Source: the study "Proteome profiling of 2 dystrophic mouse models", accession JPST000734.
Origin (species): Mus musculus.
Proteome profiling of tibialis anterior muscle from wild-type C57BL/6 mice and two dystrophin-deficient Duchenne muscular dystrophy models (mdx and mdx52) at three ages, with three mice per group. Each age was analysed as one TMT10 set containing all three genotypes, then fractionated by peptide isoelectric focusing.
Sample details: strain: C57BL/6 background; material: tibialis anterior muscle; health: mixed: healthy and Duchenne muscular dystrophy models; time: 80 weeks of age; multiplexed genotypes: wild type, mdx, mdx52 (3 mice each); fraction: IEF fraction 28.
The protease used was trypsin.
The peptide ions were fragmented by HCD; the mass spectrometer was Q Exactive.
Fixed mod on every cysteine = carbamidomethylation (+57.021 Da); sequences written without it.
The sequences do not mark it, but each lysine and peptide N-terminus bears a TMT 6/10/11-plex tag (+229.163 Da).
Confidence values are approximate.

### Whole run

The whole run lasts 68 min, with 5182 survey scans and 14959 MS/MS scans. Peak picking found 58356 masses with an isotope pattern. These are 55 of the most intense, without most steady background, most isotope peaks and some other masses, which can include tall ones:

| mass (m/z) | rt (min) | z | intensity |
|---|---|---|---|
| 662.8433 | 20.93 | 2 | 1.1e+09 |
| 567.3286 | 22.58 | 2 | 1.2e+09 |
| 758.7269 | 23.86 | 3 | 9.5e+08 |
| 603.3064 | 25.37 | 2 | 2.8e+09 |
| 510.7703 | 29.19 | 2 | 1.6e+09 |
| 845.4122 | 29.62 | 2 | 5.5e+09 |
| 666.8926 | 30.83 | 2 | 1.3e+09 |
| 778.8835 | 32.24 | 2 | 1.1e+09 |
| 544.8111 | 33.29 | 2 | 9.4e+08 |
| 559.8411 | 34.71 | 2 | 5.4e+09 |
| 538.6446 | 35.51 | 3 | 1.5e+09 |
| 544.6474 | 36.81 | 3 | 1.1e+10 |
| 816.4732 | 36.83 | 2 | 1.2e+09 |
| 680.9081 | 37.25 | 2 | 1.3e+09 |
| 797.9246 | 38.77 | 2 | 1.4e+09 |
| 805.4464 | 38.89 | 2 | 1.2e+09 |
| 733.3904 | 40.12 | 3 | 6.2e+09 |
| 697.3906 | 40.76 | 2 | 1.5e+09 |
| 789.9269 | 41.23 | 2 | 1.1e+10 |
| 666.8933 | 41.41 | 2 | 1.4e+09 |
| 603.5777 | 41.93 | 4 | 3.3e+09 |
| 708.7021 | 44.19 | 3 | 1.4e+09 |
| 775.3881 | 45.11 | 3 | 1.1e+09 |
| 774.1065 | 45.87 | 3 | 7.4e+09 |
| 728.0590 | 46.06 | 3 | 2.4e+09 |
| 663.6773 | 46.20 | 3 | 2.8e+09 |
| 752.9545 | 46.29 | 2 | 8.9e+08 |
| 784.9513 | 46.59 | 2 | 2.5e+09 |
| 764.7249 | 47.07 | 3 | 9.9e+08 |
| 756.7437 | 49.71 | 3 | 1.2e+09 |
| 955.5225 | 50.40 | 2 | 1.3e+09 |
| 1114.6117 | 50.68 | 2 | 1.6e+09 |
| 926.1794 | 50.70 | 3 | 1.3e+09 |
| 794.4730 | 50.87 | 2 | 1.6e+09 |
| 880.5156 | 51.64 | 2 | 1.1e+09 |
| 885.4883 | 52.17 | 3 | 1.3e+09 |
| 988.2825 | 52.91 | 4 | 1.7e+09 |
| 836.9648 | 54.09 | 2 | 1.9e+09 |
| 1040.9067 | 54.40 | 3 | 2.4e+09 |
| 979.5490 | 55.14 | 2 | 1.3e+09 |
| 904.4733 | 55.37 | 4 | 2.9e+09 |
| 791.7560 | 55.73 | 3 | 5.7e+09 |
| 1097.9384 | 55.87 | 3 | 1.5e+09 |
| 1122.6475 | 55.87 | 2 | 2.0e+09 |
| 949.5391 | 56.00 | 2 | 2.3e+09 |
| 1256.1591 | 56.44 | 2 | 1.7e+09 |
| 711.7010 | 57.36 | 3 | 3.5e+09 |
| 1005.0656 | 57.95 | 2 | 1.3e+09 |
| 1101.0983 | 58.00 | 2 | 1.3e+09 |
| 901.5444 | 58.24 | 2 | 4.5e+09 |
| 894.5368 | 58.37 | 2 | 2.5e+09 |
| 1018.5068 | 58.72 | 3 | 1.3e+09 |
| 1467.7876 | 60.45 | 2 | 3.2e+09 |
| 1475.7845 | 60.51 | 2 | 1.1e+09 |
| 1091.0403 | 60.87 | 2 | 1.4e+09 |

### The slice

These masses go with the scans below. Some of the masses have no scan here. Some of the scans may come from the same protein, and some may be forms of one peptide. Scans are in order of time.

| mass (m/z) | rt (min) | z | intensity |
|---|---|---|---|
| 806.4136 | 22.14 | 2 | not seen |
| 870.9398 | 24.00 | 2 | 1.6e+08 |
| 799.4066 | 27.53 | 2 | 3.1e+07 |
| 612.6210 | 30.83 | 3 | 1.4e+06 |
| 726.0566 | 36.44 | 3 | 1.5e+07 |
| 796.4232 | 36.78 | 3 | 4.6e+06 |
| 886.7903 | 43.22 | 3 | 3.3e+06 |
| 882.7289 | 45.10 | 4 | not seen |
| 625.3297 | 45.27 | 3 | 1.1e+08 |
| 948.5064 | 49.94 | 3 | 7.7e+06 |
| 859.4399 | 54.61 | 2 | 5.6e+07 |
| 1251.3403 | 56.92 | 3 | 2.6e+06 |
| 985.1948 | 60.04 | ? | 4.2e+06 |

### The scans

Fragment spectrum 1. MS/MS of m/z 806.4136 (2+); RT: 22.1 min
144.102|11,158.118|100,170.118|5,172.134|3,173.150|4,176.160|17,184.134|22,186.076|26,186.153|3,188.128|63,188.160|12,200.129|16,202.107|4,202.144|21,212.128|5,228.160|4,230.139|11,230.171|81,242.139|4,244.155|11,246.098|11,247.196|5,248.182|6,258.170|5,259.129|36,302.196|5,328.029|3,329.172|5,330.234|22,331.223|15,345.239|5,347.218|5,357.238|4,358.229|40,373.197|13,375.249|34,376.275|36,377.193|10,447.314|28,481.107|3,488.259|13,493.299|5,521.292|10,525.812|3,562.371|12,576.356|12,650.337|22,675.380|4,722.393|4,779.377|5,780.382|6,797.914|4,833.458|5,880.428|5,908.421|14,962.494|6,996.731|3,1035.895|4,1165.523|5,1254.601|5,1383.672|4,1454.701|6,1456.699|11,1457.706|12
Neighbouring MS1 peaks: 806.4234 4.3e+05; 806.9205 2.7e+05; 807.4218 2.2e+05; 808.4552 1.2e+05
Possible peptides:
  QYEEEQEAK	high
Source protein: Myosin-4 (Myh4, Q5SX39) (or a close relative)
Interpreted peaks:
y1 376.275
y2 447.314
y3 576.356
y5 833.458
y6 962.494
y8 1254.601
b1 358.229
b2 521.292
b3 650.337
b4 779.377
b5 908.421
b7 1165.523
a1 330.234
a2 493.299
a5 880.428
intact tag 230.171

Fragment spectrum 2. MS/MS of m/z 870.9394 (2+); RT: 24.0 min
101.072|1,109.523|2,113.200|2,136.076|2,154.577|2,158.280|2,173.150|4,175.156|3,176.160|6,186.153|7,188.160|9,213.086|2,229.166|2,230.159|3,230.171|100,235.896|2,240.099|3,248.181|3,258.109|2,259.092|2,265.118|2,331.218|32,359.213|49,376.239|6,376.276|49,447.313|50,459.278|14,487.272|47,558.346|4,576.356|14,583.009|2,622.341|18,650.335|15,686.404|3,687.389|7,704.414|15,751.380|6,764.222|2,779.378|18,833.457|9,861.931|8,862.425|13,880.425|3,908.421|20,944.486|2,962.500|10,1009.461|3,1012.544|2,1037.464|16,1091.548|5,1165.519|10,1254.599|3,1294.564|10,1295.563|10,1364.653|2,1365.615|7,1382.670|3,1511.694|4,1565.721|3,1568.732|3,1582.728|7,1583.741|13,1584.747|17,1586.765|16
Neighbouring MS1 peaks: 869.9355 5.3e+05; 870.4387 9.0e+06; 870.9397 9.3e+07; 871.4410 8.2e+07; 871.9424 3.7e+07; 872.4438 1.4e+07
Compared with scan 1, the neutral mass is about 129.05 Da heavier. Recurring here: that scan's y1, y2, y3, y5, y6 and y8. Moved by the same mass: scan 1's b1 to 487.272 (b2 here), b2 to 650.335 (b3 here), b3 to 779.378 (b4 here), b4 to 908.421 (b5 here), b5 to 1037.464 (b6 here).
Possible peptides:
  EQYEEEQEAK	very high
Source protein: Myosin-4 (Myh4, Q5SX39) (or a close relative)
Interpreted peaks:
y1 376.276
y2 447.313
y3 576.356
y4 704.414
y5 833.457
y6 962.500
y7 1091.548
y8 1254.599
y9 1382.670
b1 359.213
b2 487.272
b3 650.335
b4 779.378
b5 908.421
b6 1037.464
b7 1165.519
b8 1294.564
y3-18 558.346
y4-18 686.404
y4-17 687.389
y6-18 944.486
y9-18 1364.653
a1 331.218
a2 459.278
a3 622.341
a4 751.380
a5 880.425
prec-18^2 861.931
prec-17^2 862.425
int(EQ-18) 240.099
int(EQ) 258.109
int(EE) 259.092
immonium Q 101.072
immonium Y 136.076
intact tag 230.171
b8 iso1 1295.563

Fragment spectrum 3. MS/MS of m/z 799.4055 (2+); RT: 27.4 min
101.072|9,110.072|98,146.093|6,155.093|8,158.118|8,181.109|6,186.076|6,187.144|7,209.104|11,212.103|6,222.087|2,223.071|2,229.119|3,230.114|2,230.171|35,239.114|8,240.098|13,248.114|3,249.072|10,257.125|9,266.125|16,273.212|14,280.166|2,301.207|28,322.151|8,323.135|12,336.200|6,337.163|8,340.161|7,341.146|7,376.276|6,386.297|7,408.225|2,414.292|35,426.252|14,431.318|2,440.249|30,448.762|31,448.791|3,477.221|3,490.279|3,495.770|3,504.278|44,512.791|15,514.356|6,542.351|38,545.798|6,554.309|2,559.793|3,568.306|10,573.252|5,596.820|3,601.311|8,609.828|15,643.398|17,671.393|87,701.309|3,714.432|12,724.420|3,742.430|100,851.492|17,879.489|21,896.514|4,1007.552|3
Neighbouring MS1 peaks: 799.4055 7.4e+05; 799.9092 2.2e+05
Possible peptides:
  ALQEAHQQTLDD	very high
Source protein: Myosin-4 (Myh4, Q5SX39) (or a close relative)
Interpreted peaks:
y2 249.072
b1 301.207
b2 414.292
b3 542.351
b4 671.393
b5 742.430
b6 879.489
b6^2 440.249
b7 1007.552
b7^2 504.278
b8^2 568.306
y5-18 573.252
y6-18 701.309
b5-18 724.420
b8-17^2 559.793
b9-18^2 609.828
a1 273.212
a2 386.297
a3 514.356
a4 643.398
a5 714.432
a6 851.492
int(AH-28) 181.109
int(AH) 209.104
int(QT-18) 212.103
int(LD) 229.119
int(QT) 230.114
int(QQ) 257.125
int(HQ) 266.125
int(AHQ) 337.163
immonium Q 101.072
immonium H 110.072
intact tag 230.171

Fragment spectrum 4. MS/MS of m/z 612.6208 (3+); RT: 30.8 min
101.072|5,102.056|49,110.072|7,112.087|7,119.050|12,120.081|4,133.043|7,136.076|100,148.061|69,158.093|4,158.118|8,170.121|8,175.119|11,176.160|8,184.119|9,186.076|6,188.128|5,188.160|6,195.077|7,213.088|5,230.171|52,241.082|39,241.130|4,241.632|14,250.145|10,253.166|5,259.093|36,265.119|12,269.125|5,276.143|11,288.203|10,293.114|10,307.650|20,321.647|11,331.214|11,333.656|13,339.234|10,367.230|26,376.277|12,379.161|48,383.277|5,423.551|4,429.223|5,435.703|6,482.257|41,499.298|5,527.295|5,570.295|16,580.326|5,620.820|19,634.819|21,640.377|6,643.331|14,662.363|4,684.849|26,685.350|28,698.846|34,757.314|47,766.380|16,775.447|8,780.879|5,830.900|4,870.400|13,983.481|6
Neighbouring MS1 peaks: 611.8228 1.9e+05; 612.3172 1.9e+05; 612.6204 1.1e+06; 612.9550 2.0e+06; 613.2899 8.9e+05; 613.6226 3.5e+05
Possible peptides:
  HDCDLLREQYEE	very high
Source protein: Myosin-4 (Myh4, Q5SX39) (or a close relative)
Interpreted peaks:
y1 148.061
b1 367.230
b1^2 184.119
b2 482.257
b2^2 241.632
b3^2 321.647
b4 757.314
b4^2 379.161
b5 870.400
b5^2 435.703
b6 983.481
b7^2 570.295
b8^2 634.819
b9^2 698.846
y2-18 259.093
a1 339.234
int(YE-28) 265.119
int(YE) 293.114
int(LLR) 383.277
int(LREQ) 527.295
immonium Q 101.072
immonium E 102.056
immonium H 110.072
immonium R-17 112.087
immonium C(cam) 133.043
immonium Y 136.076
intact tag 230.171

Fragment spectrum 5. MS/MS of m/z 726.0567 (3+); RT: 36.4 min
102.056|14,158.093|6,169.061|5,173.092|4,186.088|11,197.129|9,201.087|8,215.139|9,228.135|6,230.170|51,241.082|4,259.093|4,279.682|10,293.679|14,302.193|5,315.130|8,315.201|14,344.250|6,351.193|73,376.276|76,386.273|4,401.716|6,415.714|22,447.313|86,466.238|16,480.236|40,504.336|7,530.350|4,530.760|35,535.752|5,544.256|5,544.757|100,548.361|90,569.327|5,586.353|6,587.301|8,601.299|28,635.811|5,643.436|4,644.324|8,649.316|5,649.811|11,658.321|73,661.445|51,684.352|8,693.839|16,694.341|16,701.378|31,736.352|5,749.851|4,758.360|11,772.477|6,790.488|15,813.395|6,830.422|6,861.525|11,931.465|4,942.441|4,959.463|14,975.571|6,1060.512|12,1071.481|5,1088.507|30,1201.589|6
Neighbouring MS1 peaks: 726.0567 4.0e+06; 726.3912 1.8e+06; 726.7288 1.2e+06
Possible peptides:
  RAEDEEEINAELTAK	very high
Source protein: Myosin-4 (Myh4, Q5SX39) (or a close relative)
Interpreted peaks:
y1 376.276
y2 447.313
y3 548.361
y4 661.445
y5 790.488
y6 861.525
y7 975.571
b1 386.273
b3 586.353
b3^2 293.679
b4 701.378
b4^2 351.193
b5 830.422
b5^2 415.714
b6 959.463
b6^2 480.236
b7 1088.507
b7^2 544.757
b8 1201.589
b8^2 601.299
b9^2 658.321
b10^2 693.839
b11^2 758.360
y3-18 530.350
y4-18 643.436
y5-18 772.477
b3-17 569.327
b4-17 684.352
b5-17 813.395
b6-17 942.441
b7-17 1071.481
b7-18^2 535.752
b9-18^2 649.316
b9-17^2 649.811
b11-17^2 749.851
a6 931.465
a7 1060.512
int(NA-28) 158.093
int(TA) 173.092
int(NA) 186.088
int(LT-18) 197.129
int(AE) 201.087
int(LT) 215.139
int(IN) 228.135
int(EE-18) 241.082
int(EE) 259.093
int(NAE) 315.130
immonium E 102.056
intact tag 230.170
b10^2 iso1 694.341

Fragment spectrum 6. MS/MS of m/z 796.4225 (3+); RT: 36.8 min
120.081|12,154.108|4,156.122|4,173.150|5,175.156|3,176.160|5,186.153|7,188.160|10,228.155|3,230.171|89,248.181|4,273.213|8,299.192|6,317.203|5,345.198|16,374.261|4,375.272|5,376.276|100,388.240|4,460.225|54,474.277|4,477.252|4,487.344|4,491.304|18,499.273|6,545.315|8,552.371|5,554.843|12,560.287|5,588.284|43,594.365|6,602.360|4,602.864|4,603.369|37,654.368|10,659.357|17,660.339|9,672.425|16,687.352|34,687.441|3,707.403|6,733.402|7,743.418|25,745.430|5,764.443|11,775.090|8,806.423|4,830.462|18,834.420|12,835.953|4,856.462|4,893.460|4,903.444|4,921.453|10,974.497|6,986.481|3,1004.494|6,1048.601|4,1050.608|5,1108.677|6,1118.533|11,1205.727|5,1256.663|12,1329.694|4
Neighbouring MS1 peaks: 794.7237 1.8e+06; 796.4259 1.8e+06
Possible peptides:
  DDQVFSM[Oxidation]NPPKYDK	very high
Source protein: Myosin-4 (Myh4, Q5SX39)
Interpreted peaks:
y1 376.276
y2 491.304
y3 654.368
y5 1108.677
y5^2 554.843
y6 1205.727
y6^2 603.369
b1 345.198
b2 460.225
b3 588.284
b4 687.352
b5 834.420
b6 921.453
y2-17 474.277
y6-18^2 594.365
b6-18 903.444
b7-64 1004.494
b8-64 1118.533
a1 317.203
a3 560.287
a4 659.357
a5 806.423
a6 893.460
prec-64^3 775.090
int(PPK) 552.371
int(PPKYD) 830.462
immonium F 120.081
intact tag 230.171

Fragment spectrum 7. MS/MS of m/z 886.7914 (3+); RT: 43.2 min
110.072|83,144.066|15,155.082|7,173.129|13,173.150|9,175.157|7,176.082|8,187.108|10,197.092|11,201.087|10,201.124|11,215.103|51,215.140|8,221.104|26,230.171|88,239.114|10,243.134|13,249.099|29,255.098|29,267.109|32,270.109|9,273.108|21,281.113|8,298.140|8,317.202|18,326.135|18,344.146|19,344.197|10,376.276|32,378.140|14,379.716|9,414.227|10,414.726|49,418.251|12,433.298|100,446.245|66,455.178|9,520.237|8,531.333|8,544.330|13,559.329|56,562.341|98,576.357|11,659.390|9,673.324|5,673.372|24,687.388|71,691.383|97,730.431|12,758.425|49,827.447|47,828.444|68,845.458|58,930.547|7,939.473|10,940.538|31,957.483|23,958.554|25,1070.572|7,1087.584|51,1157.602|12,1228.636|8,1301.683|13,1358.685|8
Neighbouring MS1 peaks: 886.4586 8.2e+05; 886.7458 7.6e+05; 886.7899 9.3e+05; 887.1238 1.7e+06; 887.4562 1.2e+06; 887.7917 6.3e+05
Possible peptides:
  SELQASLEE[Methyl]AEASLEHEEGK	moderate
  SELQASLEEAE[Methyl]ASLEHEEGK	very low
Source protein: Myosin-4 (Myh4, Q5SX39)
Interpreted peaks (top candidate):
y1 376.276
y2 433.298
y3 562.341
y4 691.383
y5 828.444
y5^2 414.726
y6 957.483
y7 1070.572
y8 1157.602
y9 1228.636
b1 317.202
b2 446.245
b3 559.329
b4 687.388
b5 758.425
b6 845.458
b8 1087.584
b10 1301.683
y3-18 544.330
y4-18 673.372
y6-18 939.473
b6-18 827.447
b7-18 940.538
a2 418.251
a3 531.333
a4 659.390
a5 730.431
int(SL-28) 173.129
int(E[Methyl]A-28) 187.108
int(E[Methyl]A-18) 197.092
int(AE) 201.087
int(SL) 201.124
int(E[Methyl]A) 215.103
int(EL-28) 215.140
int(EH-28) 239.114
int(EL) 243.134
int(EH-18) 249.099
int(EE[Methyl]-18) 255.098
int(EH) 267.109
int(EE[Methyl]) 273.108
int(EE[Methyl]A-18) 326.135
int(EE[Methyl]A) 344.146
immonium H 110.072
intact tag 230.171

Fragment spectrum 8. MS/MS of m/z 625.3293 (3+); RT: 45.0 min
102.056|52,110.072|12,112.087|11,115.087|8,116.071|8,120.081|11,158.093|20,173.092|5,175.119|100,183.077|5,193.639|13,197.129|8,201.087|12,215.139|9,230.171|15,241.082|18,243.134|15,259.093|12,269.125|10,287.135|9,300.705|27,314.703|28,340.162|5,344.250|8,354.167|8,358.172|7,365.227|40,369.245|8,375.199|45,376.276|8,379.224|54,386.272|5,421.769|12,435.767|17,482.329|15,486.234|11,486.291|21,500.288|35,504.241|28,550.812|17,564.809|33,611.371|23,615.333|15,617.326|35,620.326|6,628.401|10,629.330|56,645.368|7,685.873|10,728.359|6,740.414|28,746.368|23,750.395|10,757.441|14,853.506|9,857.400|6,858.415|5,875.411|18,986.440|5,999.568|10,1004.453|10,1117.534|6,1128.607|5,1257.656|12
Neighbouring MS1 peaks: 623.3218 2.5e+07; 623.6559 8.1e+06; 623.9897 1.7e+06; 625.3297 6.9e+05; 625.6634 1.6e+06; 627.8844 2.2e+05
Possible peptides:
  RIEELEEEIEAER	low
  RIEELEEELEAER	low
Source protein: Myosin-4 (Myh4, Q5SX39) (or a close relative)
Interpreted peaks (top candidate):
y1 175.119
y3 375.199
y4 504.241
y5 617.326
y6 746.368
y7 875.411
y8 1004.453
y9 1117.534
b1 386.272
b1^2 193.639
b3 628.401
b3^2 314.703
b4 757.441
b4^2 379.224
b5^2 435.767
b6 999.568
b6^2 500.288
b7 1128.607
b7^2 564.809
b8 1257.656
b8^2 629.330
b9^2 685.873
b10^2 750.395
y1-17 158.093
y2-17 287.135
y3-17 358.172
y4-18 486.234
y6-18 728.359
y7-18 857.400
y8-18 986.440
b2-17 482.329
b3-17 611.371
b4-17 740.414
b5-17 853.506
b8-18^2 620.326
int(EA-28) 173.092
int(EA-18) 183.077
int(EA) 201.087
int(IE-28) 215.139
int(EE-18) 241.082
int(IE) 243.134
int(EE) 259.093
immonium E 102.056
immonium R-17 112.087
intact tag 230.171

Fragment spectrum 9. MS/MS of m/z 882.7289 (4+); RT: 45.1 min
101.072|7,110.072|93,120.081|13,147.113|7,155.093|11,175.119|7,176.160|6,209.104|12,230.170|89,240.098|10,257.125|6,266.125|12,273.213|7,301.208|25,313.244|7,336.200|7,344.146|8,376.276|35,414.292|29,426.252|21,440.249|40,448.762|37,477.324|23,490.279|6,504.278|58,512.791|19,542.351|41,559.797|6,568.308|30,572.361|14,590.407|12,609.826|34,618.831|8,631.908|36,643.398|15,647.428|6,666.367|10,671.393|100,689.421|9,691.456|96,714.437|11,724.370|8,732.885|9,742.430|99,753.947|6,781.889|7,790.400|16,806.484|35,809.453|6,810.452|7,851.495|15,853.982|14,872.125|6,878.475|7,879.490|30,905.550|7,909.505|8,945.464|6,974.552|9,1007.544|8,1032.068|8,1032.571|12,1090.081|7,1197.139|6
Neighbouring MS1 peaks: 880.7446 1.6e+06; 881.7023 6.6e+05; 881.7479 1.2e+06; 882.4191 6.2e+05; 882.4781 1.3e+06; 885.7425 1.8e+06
Possible peptides:
  ALQEAHQQTLDDLQAEEDKVN[Deamidated]TLTK with an M+1 precursor	high
Source protein: Myosin-4 (Myh4, Q5SX39) (or a close relative)
Interpreted peaks:
y1 376.276
y2 477.324
y3 590.407
y4 691.456
y5 806.484
y6 905.550
y7^2 631.908
y8^2 689.421
y9^2 753.947
y11^2 853.982
y13^2 974.552
y14^2 1032.068
b1 301.208
b2 414.292
b3 542.351
b4 671.393
b5 742.430
b6 879.490
b6^2 440.249
b7 1007.544
b7^2 504.278
b8^2 568.308
b9^2 618.831
b11^2 732.885
b12^2 790.400
y10-18^2 809.453
y12-17^2 909.505
b8-17^2 559.797
b9-18^2 609.826
b10-18^2 666.367
b11-17^2 724.370
b12-17^2 781.889
a1 273.213
a4 643.398
a5 714.437
a6 851.495
int(AH) 209.104
int(QQ) 257.125
int(HQ) 266.125
int(LDD) 344.146
int(DKV) 572.361
immonium Q 101.072
immonium H 110.072
intact tag 230.170
y14^2 iso1 1032.571

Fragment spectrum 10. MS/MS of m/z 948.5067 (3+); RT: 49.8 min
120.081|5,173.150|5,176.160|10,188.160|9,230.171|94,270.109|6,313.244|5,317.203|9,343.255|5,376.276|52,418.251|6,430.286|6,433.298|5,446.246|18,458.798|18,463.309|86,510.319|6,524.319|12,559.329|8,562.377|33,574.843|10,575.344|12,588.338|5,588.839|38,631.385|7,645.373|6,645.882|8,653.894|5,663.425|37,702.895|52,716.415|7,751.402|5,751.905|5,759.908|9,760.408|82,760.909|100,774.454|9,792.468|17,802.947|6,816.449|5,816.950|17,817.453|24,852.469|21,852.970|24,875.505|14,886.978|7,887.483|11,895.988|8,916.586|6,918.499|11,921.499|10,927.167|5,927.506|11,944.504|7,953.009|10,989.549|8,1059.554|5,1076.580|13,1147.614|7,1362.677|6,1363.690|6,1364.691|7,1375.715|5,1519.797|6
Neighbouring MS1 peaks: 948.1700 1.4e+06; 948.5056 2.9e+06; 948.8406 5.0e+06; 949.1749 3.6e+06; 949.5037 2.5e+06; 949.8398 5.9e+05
Possible peptides:
  SELKMEIDDLASNM[Oxidation]ETVSK	very high
Source protein: Myosin-4 (Myh4, Q5SX39)
Interpreted peaks:
y1 376.276
y2 463.309
y3 562.377
y4 663.425
y5 792.468
b1 317.203
b2 446.246
b3 559.329
b4 916.586
b4^2 458.798
b5^2 524.319
b6^2 588.839
b8^2 702.895
b9 1519.797
b9^2 760.408
b10^2 816.950
b11^2 852.469
b12^2 895.988
b13^2 953.009
y5-18 774.454
y6-64 875.505
y6-18 921.499
y7-64 989.549
y8-64 1076.580
y9-64 1147.614
b9-18^2 751.402
b12-18^2 886.978
a2 418.251
prec-64^3 927.167
intact tag 230.171
b9-18^2 iso1 751.905
b9^2 iso1 760.909
b10^2 iso1 817.453
b11^2 iso1 852.970
b12-18^2 iso1 887.483
prec-64^3 iso1 927.506

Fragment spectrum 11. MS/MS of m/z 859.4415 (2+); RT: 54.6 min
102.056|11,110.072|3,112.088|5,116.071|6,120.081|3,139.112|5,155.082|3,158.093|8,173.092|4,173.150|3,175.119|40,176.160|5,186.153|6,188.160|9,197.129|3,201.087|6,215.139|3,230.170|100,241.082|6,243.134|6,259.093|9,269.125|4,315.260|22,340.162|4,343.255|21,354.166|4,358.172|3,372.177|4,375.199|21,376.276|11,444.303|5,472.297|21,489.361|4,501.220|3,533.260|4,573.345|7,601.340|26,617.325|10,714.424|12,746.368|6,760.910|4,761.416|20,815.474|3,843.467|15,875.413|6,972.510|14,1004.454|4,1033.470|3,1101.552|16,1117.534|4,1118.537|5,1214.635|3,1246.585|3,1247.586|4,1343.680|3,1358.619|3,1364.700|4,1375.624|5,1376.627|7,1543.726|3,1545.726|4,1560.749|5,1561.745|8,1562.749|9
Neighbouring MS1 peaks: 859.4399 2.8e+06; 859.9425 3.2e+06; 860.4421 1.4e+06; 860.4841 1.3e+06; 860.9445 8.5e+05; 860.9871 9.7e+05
Possible peptides:
  IEELEEEIEAER	low
  IEELEEELEAER	low
Source protein: Myosin-4 (Myh4, Q5SX39) (or a close relative)
Interpreted peaks (top candidate):
y1 175.119
y3 375.199
y5 617.325
y6 746.368
y7 875.413
y8 1004.454
y9 1117.534
y10 1246.585
y11 1375.624
b1 343.255
b2 472.297
b3 601.340
b4 714.424
b5 843.467
b6 972.510
b7 1101.552
b8 1214.635
b9 1343.680
y1-17 158.093
y3-17 358.172
a1 315.260
a2 444.303
a3 573.345
a5 815.474
int(EA-28) 173.092
int(EA) 201.087
int(EL-28) 215.139
int(EE-18) 241.082
int(EL) 243.134
int(EE) 259.093
int(EEL-18) 354.166
int(EEL) 372.177
int(EELE) 501.220
immonium E 102.056
immonium R-17 112.088
intact tag 230.170
y9 iso1 1118.537
y10 iso1 1247.586
y11 iso1 1376.627

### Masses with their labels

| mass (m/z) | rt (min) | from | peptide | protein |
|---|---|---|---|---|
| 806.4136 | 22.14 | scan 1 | QYEEEQEAK | Myh4 (or a close relative) |
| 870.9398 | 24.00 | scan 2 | EQYEEEQEAK | Myh4 (or a close relative) |
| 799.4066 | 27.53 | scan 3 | ALQEAHQQTLDD | Myh4 (or a close relative) |
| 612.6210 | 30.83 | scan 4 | HDCDLLREQYEE | Myh4 (or a close relative) |
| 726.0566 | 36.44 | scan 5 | RAEDEEEINAELTAK | Myh4 (or a close relative) |
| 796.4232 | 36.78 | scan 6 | DDQVFSM[Oxidation]NPPKYDK | Myh4 |
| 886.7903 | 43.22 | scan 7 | SELQASLEE[Methyl]AEASLEHEEGK (site uncertain) | Myh4 |
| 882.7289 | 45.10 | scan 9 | ALQEAHQQTLDDLQAEEDKVN[Deamidated]TLTK with an M+1 precursor | Myh4 (or a close relative) |
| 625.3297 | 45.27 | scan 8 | RIEELEEEIEAER (I or L uncertain) | Myh4 (or a close relative) |
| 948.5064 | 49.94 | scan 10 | SELKMEIDDLASNM[Oxidation]ETVSK | Myh4 |
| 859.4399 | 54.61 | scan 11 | IEELEEEIEAER (I or L uncertain) | Myh4 (or a close relative) |
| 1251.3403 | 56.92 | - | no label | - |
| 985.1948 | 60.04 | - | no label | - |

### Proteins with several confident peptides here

- Scans 1, 2, 3, 4, 5, 6, 7, 8, 9, 10 and 11: 11 peptides of Myosin-4 (Myh4, Q5SX39). These scans cover residues 74-87, 929-943, 1002-1026, 1118-1130, 1226-1244, 1342-1358 and 1542-1561 of its 1939 residues. 8 of the peptides could also come from a close relative.